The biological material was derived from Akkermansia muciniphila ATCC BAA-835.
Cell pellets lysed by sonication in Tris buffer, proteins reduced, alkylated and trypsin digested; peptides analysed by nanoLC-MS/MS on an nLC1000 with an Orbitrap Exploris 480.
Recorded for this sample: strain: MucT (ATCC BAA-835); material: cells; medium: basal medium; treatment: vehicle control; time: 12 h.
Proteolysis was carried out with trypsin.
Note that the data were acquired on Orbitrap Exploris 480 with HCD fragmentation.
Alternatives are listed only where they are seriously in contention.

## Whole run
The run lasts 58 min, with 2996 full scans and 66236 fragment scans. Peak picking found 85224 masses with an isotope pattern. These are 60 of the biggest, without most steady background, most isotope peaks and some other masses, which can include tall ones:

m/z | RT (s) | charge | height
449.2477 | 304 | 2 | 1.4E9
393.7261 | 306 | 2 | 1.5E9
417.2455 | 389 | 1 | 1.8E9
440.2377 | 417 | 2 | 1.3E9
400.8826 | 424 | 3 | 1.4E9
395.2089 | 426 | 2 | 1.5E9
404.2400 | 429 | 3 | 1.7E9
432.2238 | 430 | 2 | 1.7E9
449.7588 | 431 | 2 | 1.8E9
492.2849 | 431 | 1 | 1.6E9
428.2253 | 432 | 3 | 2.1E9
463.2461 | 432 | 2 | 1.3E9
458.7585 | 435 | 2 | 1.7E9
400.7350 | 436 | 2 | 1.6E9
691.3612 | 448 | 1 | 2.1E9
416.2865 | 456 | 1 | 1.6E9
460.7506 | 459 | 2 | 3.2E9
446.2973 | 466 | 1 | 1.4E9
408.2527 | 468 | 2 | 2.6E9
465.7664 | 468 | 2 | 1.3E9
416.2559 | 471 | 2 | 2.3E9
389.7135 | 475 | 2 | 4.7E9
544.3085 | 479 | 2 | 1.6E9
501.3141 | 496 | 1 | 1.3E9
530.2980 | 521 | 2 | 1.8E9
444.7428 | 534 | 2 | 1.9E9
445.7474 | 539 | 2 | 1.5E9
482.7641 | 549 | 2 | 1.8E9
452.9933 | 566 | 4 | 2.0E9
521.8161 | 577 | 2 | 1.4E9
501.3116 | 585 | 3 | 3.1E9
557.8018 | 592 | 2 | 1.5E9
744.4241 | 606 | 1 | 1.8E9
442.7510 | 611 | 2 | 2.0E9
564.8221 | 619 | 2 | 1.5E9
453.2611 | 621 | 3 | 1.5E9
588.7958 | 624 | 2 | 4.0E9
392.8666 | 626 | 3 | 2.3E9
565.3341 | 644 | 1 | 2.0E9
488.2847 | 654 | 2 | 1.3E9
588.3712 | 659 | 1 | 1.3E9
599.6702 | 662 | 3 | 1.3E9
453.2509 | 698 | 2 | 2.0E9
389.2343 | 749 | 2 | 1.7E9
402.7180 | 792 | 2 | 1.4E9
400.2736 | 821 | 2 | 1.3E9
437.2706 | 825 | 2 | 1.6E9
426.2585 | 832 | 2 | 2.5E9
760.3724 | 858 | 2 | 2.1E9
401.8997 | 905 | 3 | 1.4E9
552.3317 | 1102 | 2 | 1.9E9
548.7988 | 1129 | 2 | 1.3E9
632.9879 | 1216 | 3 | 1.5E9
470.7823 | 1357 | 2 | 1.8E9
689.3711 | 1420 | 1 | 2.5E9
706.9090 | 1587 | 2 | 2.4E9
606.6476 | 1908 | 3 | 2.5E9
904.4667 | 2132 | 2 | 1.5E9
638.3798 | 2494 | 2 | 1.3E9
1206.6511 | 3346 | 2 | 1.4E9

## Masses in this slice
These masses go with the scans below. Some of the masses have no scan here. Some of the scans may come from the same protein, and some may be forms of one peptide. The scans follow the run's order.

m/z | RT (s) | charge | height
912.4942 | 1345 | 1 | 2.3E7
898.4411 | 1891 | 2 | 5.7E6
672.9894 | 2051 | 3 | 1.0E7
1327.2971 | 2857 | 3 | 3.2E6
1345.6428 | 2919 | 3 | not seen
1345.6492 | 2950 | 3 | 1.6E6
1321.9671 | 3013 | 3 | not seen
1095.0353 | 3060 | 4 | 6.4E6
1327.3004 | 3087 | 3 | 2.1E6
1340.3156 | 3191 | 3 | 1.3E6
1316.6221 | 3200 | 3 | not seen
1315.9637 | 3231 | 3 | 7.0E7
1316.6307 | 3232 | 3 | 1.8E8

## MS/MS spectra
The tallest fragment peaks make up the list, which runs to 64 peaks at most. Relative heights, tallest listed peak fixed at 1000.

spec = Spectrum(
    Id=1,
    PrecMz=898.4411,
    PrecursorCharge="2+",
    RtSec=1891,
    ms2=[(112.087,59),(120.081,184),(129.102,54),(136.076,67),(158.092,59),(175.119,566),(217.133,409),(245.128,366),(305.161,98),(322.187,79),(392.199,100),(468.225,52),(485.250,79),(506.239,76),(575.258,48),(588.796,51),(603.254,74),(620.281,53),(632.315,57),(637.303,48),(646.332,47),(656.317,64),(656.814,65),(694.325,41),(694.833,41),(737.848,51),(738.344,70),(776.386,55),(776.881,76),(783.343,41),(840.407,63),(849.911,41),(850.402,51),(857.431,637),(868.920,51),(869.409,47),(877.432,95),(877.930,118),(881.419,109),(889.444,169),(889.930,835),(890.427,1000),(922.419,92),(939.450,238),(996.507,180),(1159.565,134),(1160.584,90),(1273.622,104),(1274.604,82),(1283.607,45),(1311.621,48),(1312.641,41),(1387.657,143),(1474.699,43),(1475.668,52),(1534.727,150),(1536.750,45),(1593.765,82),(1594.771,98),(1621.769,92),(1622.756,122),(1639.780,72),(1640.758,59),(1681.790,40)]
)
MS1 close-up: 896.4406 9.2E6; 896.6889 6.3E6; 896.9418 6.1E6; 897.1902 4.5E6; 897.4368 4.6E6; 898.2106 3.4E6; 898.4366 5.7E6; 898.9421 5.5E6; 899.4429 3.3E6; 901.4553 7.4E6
Interpretation: PFFNNYRPQFYFR - secure, 99%
From: Elongation factor Tu (tuf, B2UQY9)
Annotation: {"y1": 175.119, "y2": 322.187, "y3": 485.250, "y4": 632.315, "y6": 857.431, "y8^2+": 588.796, "y11^2+": 776.386, "y12^2+": 849.911, "b2": 245.128, "b3": 392.199, "b4": 506.239, "b5": 620.281, "b6": 783.343, "b7": 939.450, "b10": 1311.621, "b10^2+": 656.317, "b11": 1474.699, "b11^2+": 737.848, "b12": 1621.769, "y1-NH3": 158.092, "y2-NH3": 305.161, "y3-NH3": 468.225, "y6-NH3": 840.407, "y7-NH3": 996.507, "y8-NH3": 1159.565, "y9-NH3": 1273.622, "y9-NH3^2+": 637.303, "y10-NH3": 1387.657, "y10-NH3^2+": 694.325, "y11-NH3": 1534.727, "y12-NH3": 1681.790, "b5-NH3": 603.254, "b7-NH3": 922.419, "a2": 217.133, "a12": 1593.765, "prec-H2O^2+": 889.444, "prec-NH3^2+": 889.930, "imm(R-NH3)": 112.087, "imm(F)": 120.081, "imm(Y)": 136.076, "b10^2+ isotope": 656.814, "b11^2+ isotope": 738.344, "y11^2+ isotope": 776.881, "prec-NH3^2+ isotope": 890.427, "a12 isotope": 1594.771}

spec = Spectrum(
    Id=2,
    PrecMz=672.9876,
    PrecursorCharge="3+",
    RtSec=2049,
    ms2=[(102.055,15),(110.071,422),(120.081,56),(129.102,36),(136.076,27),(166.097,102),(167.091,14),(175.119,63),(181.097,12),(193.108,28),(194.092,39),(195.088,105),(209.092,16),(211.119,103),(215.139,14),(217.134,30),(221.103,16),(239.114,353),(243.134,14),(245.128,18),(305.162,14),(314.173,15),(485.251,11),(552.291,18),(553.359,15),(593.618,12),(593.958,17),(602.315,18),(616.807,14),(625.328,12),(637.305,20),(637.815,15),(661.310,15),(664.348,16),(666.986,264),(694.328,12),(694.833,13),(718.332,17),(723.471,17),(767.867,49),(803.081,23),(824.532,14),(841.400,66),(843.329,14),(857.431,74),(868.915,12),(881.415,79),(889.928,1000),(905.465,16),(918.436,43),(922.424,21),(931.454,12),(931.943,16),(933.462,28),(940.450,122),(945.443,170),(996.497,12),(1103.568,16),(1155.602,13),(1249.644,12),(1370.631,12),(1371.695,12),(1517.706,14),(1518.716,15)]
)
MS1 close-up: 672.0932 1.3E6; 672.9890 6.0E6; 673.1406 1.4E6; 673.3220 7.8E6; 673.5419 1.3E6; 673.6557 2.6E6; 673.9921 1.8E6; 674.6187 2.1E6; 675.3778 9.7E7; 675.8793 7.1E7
Compared with scan 1, the neutral mass is about 221.07 Da heavier. Shared peaks include that scan's y1, y3 and y6.
Interpretation: HTPFFNN(-17.03)YRPQFYFR - favoured, 65% or HTPFFN(-17.03)NYRPQFYFR - outside chance, 10%
From: Elongation factor Tu (tuf, B2UQY9), if the peptide is right
Annotation for the first candidate: {"y1": 175.119, "y3": 485.251, "y6": 857.431, "y9^2+": 637.305, "y10^2+": 694.328, "y11^2+": 767.867, "y12^2+": 841.400, "y13^2+": 889.928, "y13^3+": 593.618, "y14^2+": 940.450, "b2": 239.114, "y2-NH3": 305.162, "y7-NH3": 996.497, "y10-NH3": 1370.631, "y11-NH3": 1517.706, "y13-NH3^2+": 881.415, "y14-NH3^2+": 931.943, "b2-H2O": 221.103, "a2": 211.119, "prec-H2O^3+": 666.986, "internal-PF-CO": 217.134, "internal-PF": 245.128, "imm(H)": 110.071, "imm(F)": 120.081, "imm(Y)": 136.076, "y13^3+ isotope": 593.958, "y10^2+ isotope": 694.833, "y11-NH3 isotope": 1518.716}

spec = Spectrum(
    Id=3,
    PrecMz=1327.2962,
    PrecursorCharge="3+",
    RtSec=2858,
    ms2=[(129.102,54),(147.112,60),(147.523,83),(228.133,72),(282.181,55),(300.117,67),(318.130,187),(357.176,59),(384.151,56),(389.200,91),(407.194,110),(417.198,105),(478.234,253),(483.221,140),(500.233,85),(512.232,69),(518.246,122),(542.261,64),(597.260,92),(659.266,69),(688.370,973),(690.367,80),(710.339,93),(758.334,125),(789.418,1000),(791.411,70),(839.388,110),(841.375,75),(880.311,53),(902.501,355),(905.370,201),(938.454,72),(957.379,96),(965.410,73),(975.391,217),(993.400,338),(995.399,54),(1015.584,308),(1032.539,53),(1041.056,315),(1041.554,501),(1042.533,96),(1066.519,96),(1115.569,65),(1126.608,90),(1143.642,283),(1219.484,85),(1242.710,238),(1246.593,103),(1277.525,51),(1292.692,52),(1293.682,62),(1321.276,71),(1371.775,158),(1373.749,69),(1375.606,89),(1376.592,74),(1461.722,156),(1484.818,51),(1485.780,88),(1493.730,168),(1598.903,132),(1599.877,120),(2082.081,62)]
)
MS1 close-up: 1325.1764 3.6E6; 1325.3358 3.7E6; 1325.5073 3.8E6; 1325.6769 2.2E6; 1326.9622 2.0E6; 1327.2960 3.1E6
Interpretation: TTDVTGCCTLPEGVEM(+15.99)VM(+15.99)PGDNVNLEVQLITPIAMEK - probable, 90%
From: Elongation factor Tu (tuf, B2UQY9)
Annotation: {"y1": 147.112, "y3": 407.194, "y4": 478.234, "y6": 688.370, "y7": 789.418, "y8": 902.501, "y9": 1015.584, "y10": 1143.642, "y11": 1242.710, "y19^2+": 1041.056, "b3": 318.130, "b4": 417.198, "b5": 518.246, "y1-H2O": 129.102, "y10-NH3": 1126.608, "y19-NH3^2+": 1032.539, "b3-H2O": 300.117, "b5-H2O": 500.233, "a4": 389.200, "prec-H2O^3+": 1321.276, "internal-NL": 228.133, "internal-PIA": 282.181, "internal-NLE": 357.176, "internal-PGDN": 384.151, "internal-PGDNV": 483.221, "internal-PEGVE": 512.232, "internal-PIAME": 542.261, "internal-PGDNVN": 597.260, "internal-PEGVEM(+15.99)": 659.266, "y19^2+ isotope": 1041.554}

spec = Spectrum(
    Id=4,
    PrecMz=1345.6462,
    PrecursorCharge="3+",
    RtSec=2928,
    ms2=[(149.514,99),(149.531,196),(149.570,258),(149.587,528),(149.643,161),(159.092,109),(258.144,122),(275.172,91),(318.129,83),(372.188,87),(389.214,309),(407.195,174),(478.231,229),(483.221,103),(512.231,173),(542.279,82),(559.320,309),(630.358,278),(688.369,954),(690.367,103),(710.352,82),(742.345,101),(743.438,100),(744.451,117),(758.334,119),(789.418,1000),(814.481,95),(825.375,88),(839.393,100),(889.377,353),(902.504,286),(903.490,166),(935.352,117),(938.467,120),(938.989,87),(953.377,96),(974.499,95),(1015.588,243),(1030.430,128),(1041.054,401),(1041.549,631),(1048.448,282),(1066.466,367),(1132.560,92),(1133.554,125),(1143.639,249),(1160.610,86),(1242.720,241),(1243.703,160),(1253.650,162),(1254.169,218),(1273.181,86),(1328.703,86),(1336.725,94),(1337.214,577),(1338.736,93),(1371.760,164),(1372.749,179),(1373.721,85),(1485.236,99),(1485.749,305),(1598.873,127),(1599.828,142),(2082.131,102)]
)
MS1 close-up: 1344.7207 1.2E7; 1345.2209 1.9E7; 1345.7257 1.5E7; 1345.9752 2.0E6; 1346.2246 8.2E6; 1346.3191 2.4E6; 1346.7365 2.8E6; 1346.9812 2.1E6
Interpretation: TTDVTGC(+71.04)CTLPEGVEMVM(+15.99)PGDNVNLEVQLITPIAMEK - outside chance, 20% or TTDVTGC(+71.04)CTLPEGVEM(+15.99)VMPGDNVNLEVQLITPIAMEK - outside chance, 15%
From: Elongation factor Tu (tuf, B2UQY9), if the peptide is right
Annotation for the first candidate: {"y3": 407.195, "y4": 478.231, "y6": 688.369, "y7": 789.418, "y8": 902.504, "y9": 1015.588, "y10": 1143.639, "y11": 1242.720, "y12": 1371.760, "y14": 1598.873, "y19^2+": 1041.054, "y27^2+": 1485.236, "b3": 318.129, "b9": 953.377, "b10": 1066.466, "y2-H2O": 258.144, "b9-H2O": 935.352, "b10-H2O": 1048.448, "internal-PGDNV": 483.221, "y19^2+ isotope": 1041.549, "y27^2+ isotope": 1485.749}

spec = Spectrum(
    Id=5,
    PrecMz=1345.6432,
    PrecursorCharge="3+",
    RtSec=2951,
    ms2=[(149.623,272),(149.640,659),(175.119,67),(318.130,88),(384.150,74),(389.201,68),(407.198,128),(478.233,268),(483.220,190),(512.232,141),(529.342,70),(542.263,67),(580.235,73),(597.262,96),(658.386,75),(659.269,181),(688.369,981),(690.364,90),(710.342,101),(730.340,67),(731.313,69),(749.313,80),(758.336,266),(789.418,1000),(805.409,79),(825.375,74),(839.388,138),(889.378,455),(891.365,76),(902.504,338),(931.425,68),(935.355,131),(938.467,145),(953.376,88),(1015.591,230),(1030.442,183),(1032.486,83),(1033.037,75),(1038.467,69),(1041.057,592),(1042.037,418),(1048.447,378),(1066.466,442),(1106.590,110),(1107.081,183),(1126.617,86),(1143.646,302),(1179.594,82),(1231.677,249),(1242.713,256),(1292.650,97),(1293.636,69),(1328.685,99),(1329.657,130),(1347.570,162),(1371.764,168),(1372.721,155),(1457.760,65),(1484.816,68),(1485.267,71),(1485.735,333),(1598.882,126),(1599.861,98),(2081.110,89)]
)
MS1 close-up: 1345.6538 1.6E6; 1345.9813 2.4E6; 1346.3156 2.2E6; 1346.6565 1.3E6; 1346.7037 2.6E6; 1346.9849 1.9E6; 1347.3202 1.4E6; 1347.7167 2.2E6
Interpretation: TTDVTGC(+71.04)CTLPEGVEM(+15.99)VMPGDNVNLEVQLITPIAMEK - outside chance, 25% or TTDVTGC(+71.04)CTLPEGVEMVM(+15.99)PGDNVNLEVQLITPIAMEK - outside chance, 15%
From: Elongation factor Tu (tuf, B2UQY9), if the peptide is right
Annotation for the first candidate: {"y3": 407.198, "y4": 478.233, "y6": 688.369, "y7": 789.418, "y8": 902.504, "y9": 1015.591, "y10": 1143.646, "y11": 1242.713, "y12": 1371.764, "y13": 1484.816, "y14": 1598.882, "y19": 2081.110, "y19^2+": 1041.057, "y20^2+": 1106.590, "b3": 318.130, "b7": 749.313, "b9": 953.376, "b10": 1066.466, "y10-NH3": 1126.617, "b7-H2O": 731.313, "b9-H2O": 935.355, "b10-H2O": 1048.447, "a10": 1038.467, "internal-PGDN": 384.150, "internal-PGDNV": 483.220, "internal-PIAME": 542.263, "internal-PGDNVN": 597.262, "internal-PEGVEM(+15.99)": 659.269}

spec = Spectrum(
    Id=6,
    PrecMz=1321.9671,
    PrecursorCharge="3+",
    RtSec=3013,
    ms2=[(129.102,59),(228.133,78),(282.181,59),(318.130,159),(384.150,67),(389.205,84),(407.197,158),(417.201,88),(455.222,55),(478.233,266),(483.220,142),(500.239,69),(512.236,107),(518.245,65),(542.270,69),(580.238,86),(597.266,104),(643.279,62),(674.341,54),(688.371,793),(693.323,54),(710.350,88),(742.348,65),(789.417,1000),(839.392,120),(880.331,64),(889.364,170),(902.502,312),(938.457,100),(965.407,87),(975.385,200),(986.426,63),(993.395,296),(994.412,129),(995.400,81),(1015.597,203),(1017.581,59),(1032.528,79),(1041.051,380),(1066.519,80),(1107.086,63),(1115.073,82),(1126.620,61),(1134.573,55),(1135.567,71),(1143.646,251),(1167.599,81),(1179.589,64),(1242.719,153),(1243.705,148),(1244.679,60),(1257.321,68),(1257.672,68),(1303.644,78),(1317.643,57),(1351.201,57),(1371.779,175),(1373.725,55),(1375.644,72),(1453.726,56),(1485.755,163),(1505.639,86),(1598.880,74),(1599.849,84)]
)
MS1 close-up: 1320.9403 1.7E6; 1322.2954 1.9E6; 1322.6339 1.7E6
Interpretation: TTDVTGCCTLPEGVEMVM(+15.99)PGDNVNLEVQLITPIAMEK - uncertain, 45% or TTDVTGCCTLPEGVEM(+15.99)VMPGDNVNLEVQLITPIAMEK - uncertain, 45%
From: Elongation factor Tu (tuf, B2UQY9)
Annotation for the first candidate: {"y3": 407.197, "y4": 478.233, "y6": 688.371, "y7": 789.417, "y8": 902.502, "y9": 1015.597, "y10": 1143.646, "y11": 1242.719, "y14": 1598.880, "y19^2+": 1041.051, "b3": 318.130, "b4": 417.201, "b5": 518.245, "y1-H2O": 129.102, "y10-NH3": 1126.620, "y19-NH3^2+": 1032.528, "b5-H2O": 500.239, "a4": 389.205, "internal-NL": 228.133, "internal-PIA": 282.181, "internal-PGDN": 384.150, "internal-PGDNV": 483.220, "internal-PEGVE": 512.236, "internal-PGDNVN": 597.266, "internal-PEGVEM": 643.279}

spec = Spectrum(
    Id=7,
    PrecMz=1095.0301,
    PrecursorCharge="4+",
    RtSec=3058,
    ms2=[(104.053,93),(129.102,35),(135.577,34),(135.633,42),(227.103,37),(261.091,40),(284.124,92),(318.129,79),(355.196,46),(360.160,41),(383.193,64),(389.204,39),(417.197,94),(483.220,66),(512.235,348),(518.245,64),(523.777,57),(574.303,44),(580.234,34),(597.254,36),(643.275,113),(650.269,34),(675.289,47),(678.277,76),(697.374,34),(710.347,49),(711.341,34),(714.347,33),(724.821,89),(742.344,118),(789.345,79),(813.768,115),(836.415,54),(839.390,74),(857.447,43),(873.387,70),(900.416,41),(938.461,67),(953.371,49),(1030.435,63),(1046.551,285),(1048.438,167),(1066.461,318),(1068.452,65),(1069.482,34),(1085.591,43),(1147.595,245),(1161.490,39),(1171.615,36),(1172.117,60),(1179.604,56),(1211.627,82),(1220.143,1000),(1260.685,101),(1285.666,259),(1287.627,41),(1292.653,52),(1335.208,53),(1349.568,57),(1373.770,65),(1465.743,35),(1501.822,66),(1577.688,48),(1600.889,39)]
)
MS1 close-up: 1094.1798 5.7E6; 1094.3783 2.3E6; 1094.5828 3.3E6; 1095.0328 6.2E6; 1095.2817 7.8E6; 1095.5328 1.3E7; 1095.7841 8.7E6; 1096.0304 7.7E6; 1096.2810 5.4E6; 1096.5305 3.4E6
Relative to scan 3, this peptide measures about 397.22 Da heavier. Recurring here: scan 3's b3, b4 and b5.
Interpretation: TTDVTGCC(+71.04)TLPEGVEMVMPGDNVNLEVQLITPIAMEKAMR - favoured, 70%
From: Elongation factor Tu (tuf, B2UQY9), if the peptide is right
Annotation: {"y6^2+": 383.193, "y7": 836.415, "y9": 1046.551, "y9^2+": 523.777, "y10": 1147.595, "y10^2+": 574.303, "y11": 1260.685, "y12": 1373.770, "y13": 1501.822, "y14": 1600.889, "y19^2+": 1085.591, "y21^2+": 1171.615, "y22^2+": 1220.143, "y22^3+": 813.768, "y23^2+": 1285.666, "y23^3+": 857.447, "y24^2+": 1335.208, "b3": 318.129, "b4": 417.197, "b5": 518.245, "b7": 678.277, "b9": 953.371, "b10": 1066.461, "b13": 1349.568, "b15": 1577.688, "y22-NH3^2+": 1211.627, "b10-H2O": 1048.438, "a4": 389.204, "internal-PE": 227.103, "internal-EM": 261.091, "internal-PEG": 284.124, "internal-VEM": 360.160, "internal-PGDNV": 483.220, "internal-PEGVE": 512.235, "internal-PEGVEM": 643.275, "imm(M)": 104.053, "y21^2+ isotope": 1172.117}

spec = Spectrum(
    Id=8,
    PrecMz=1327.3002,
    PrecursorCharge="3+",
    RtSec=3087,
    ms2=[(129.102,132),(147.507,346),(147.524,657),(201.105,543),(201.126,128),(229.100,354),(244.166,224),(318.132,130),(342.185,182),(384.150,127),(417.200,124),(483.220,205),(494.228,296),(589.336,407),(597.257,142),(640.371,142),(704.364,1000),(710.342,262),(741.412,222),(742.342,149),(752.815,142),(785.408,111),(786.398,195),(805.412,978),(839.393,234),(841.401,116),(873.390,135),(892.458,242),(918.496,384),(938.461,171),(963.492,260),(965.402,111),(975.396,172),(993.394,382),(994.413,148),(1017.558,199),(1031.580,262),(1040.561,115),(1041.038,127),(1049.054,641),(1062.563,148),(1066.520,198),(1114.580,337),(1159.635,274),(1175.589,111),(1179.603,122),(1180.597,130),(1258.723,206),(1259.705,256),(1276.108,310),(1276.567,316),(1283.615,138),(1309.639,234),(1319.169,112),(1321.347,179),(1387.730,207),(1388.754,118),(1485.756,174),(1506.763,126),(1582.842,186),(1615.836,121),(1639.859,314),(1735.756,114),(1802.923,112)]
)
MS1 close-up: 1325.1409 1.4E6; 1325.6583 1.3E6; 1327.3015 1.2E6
Interpretation: TTDVTGCCTLPEGVEM(+15.99)VMPGDNVNLEVQLITPIAM(+15.99)EK - uncertain, 55% or TTDVTGCCTLPEGVEMVM(+15.99)PGDNVNLEVQLITPIAM(+15.99)EK - outside chance, 35%
From: Elongation factor Tu (tuf, B2UQY9)
Annotation for the first candidate: {"y4": 494.228, "y6": 704.364, "y7": 805.412, "y8": 918.496, "y9": 1031.580, "y10": 1159.635, "y11": 1258.723, "y12": 1387.730, "y19^2+": 1049.054, "y20^2+": 1114.580, "b3": 318.132, "b4": 417.200, "y1-H2O": 129.102, "y6-CH4SO": 640.371, "y7-CH4SO": 741.412, "y17-NH3^2+": 963.492, "internal-PGDN": 384.150, "internal-PGDNV": 483.220}
Likely co-fragmented peptide: ATQYQFLYGPYFLVAPVYQETR/2 at m/z 1327.67, with y7 892.458, y9 1062.563, y14 1639.859, y15 1802.923

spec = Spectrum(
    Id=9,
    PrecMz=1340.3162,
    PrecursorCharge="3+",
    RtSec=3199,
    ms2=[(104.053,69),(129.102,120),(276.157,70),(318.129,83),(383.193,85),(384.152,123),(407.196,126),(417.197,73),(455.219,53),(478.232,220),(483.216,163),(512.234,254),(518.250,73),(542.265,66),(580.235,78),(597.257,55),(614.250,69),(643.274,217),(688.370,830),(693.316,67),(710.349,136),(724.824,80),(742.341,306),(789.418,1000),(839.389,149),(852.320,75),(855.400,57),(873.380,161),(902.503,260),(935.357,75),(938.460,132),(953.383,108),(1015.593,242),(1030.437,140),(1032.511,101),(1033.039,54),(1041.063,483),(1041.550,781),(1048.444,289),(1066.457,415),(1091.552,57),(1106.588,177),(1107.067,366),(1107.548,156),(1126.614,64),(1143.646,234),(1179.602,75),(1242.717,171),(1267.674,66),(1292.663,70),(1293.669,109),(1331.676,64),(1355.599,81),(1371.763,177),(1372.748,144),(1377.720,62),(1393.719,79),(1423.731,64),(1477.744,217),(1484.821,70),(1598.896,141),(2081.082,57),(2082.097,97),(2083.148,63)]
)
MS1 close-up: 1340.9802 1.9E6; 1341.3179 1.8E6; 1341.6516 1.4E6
Compared with scan 3, this peptide measures about 39.06 Da heavier. Shared peaks include scan 3's y4, y6, y7, y8, y9, y10, y11 and y19^2+.
Interpretation: TTDVTGC(+71.04)CTLPEGVEMVMPGDNVNLEVQLITPIAMEK - favoured, 70%
From: Elongation factor Tu (tuf, B2UQY9), if the peptide is right
Annotation: {"y2": 276.157, "y3": 407.196, "y4": 478.232, "y6": 688.370, "y7": 789.418, "y8": 902.503, "y9": 1015.593, "y10": 1143.646, "y11": 1242.717, "y12": 1371.763, "y13": 1484.821, "y14": 1598.896, "y19": 2081.082, "y19^2+": 1041.063, "y20^2+": 1106.588, "b3": 318.129, "b4": 417.197, "b5": 518.250, "b8": 852.320, "b9": 953.383, "b10": 1066.457, "y1-H2O": 129.102, "y10-NH3": 1126.614, "b9-H2O": 935.357, "b10-H2O": 1048.444, "internal-PEGV": 383.193, "internal-PGDN": 384.152, "internal-PEGVE": 512.234, "internal-PIAME": 542.265, "internal-PEGVEM": 643.274, "imm(M)": 104.053, "y19 isotope": 2082.097}

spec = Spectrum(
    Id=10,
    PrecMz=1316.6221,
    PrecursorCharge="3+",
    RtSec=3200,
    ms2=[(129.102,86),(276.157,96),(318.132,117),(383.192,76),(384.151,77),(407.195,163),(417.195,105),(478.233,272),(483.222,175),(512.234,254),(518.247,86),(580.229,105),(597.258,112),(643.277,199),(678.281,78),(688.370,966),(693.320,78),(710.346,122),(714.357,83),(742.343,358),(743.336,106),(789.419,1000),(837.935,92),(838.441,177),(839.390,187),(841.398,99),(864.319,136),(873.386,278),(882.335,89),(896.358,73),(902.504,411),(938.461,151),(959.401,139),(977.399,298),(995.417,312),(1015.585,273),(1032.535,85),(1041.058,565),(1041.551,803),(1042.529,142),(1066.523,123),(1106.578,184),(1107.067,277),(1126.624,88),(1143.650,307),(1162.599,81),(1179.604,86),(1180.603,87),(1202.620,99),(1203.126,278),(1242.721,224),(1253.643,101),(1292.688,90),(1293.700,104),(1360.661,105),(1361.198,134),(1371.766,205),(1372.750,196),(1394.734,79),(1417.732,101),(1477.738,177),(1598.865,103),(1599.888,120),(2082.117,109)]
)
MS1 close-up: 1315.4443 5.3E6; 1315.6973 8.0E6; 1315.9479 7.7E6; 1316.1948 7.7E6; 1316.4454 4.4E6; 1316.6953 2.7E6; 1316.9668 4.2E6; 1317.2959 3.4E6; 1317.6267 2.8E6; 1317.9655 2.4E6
Against scan 3, the neutral mass is about 32.02 Da lighter. Shared peaks include that scan's y4, y6, y7, y8, y9, y10, y11 and y19^2+.
Interpretation: TTDVTGCCTLPEGVEMVMPGDNVNLEVQLITPIAMEK - probable, 90%
From: Elongation factor Tu (tuf, B2UQY9)
Annotation: {"y2": 276.157, "y3": 407.195, "y4": 478.233, "y6": 688.370, "y7": 789.419, "y8": 902.504, "y9": 1015.585, "y10": 1143.650, "y11": 1242.721, "y12": 1371.766, "y14": 1598.865, "y19^2+": 1041.058, "y20^2+": 1106.578, "b3": 318.132, "b4": 417.195, "b5": 518.247, "b7": 678.281, "b9": 882.335, "b10": 995.417, "y1-H2O": 129.102, "y10-NH3": 1126.624, "y19-NH3^2+": 1032.535, "b9-H2O": 864.319, "b10-H2O": 977.399, "internal-PEGV": 383.192, "internal-PGDN": 384.151, "internal-PGDNV": 483.222, "internal-PEGVE": 512.234, "internal-PEGVEM": 643.277, "y19^2+ isotope": 1041.551}

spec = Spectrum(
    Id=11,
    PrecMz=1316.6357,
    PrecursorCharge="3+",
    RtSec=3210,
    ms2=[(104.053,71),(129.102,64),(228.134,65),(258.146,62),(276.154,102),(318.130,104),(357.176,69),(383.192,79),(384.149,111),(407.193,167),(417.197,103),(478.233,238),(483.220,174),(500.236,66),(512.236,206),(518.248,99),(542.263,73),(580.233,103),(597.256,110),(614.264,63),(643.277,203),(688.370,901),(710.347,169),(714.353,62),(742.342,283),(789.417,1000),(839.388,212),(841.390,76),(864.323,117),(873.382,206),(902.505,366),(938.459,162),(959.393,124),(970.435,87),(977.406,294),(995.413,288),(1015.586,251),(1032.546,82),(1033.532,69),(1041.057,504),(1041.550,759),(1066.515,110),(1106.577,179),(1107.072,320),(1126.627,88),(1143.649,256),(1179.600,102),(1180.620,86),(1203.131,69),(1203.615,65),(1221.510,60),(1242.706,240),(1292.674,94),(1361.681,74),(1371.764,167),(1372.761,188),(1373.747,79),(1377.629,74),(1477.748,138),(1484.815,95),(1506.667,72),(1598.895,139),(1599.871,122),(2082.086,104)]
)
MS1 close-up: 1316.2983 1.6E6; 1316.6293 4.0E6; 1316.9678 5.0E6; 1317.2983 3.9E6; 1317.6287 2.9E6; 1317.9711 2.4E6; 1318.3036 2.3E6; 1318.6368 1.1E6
The same precursor as scan 10 and at about the same time. Recurring here: scan 10's y8, y9, y10, y11, y12, y14, y19^2+ and y20^2+.
Interpretation: TTDVTGCCTLPEGVEMVMPGDNVNLEVQLITPIAMEK - secure, 99%
From: Elongation factor Tu (tuf, B2UQY9)
Annotation: {"y2": 276.154, "y3": 407.193, "y4": 478.233, "y6": 688.370, "y7": 789.417, "y8": 902.505, "y9": 1015.586, "y10": 1143.649, "y11": 1242.706, "y12": 1371.764, "y13": 1484.815, "y14": 1598.895, "y19^2+": 1041.057, "y20^2+": 1106.577, "b3": 318.130, "b4": 417.197, "b5": 518.248, "b10": 995.413, "b12": 1221.510, "b14": 1377.629, "b15": 1506.667, "y1-H2O": 129.102, "y2-H2O": 258.146, "y10-NH3": 1126.627, "y19-NH3^2+": 1032.546, "b5-H2O": 500.236, "b9-H2O": 864.323, "b10-H2O": 977.406, "internal-NL": 228.134, "internal-NLE": 357.176, "internal-PEGV": 383.192, "internal-PGDN": 384.149, "internal-PGDNV": 483.220, "internal-PEGVE": 512.236, "internal-PIAME": 542.263, "internal-PEGVEM": 643.277, "imm(M)": 104.053, "y19^2+ isotope": 1041.550, "y20^2+ isotope": 1107.072, "y12 isotope": 1372.761}

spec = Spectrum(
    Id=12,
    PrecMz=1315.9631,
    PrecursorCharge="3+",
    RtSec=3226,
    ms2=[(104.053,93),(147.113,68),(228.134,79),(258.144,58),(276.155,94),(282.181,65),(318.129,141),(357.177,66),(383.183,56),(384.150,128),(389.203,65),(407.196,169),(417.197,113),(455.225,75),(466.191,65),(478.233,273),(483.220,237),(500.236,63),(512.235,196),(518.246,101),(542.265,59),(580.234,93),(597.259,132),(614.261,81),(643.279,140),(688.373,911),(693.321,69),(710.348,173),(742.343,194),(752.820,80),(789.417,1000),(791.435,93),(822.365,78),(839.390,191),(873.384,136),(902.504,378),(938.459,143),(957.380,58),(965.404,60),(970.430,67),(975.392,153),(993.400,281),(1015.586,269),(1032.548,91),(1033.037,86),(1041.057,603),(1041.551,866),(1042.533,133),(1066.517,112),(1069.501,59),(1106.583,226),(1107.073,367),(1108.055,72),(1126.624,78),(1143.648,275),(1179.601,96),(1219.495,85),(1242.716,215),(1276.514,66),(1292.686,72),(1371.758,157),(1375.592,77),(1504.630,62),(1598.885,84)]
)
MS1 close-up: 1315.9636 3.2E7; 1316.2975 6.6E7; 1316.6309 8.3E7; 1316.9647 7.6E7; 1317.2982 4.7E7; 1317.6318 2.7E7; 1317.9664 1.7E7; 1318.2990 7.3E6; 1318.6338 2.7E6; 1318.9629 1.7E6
Interpretation: no confident match

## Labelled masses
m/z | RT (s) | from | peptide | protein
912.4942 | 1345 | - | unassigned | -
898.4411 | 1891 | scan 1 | PFFNNYRPQFYFR | tuf
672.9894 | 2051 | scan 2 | HTPFFNN(-17.03)YRPQFYFR (uncertain) | tuf, if the peptide is right
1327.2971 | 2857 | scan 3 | TTDVTGCCTLPEGVEM(+15.99)VM(+15.99)PGDNVNLEVQLITPIAMEK | tuf
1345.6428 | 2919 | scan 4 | TTDVTGC(+71.04)CTLPEGVEMVM(+15.99)PGDNVNLEVQLITPIAMEK (only a guess) | tuf, if the peptide is right
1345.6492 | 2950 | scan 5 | TTDVTGC(+71.04)CTLPEGVEM(+15.99)VMPGDNVNLEVQLITPIAMEK (only a guess) | tuf, if the peptide is right
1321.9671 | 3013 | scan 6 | TTDVTGCCTLPEGVEMVM(+15.99)PGDNVNLEVQLITPIAMEK (site uncertain) | tuf
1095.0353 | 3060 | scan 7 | TTDVTGCC(+71.04)TLPEGVEMVMPGDNVNLEVQLITPIAMEKAMR (uncertain) | tuf, if the peptide is right
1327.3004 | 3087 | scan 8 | TTDVTGCCTLPEGVEM(+15.99)VMPGDNVNLEVQLITPIAM(+15.99)EK (site uncertain) | tuf
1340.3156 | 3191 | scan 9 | TTDVTGC(+71.04)CTLPEGVEMVMPGDNVNLEVQLITPIAMEK (uncertain) | tuf, if the peptide is right
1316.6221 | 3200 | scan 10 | TTDVTGCCTLPEGVEMVMPGDNVNLEVQLITPIAMEK | tuf
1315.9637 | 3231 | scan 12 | unassigned | -
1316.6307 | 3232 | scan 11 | TTDVTGCCTLPEGVEMVMPGDNVNLEVQLITPIAMEK | tuf

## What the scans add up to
- Scans 1, 3, 6, 8, 10 and 11: 2 peptides of Elongation factor Tu (tuf, B2UQY9). These scans cover residues 322-371 of its 394 residues. Scans 2, 4, 5, 7 and 9 may belong here too.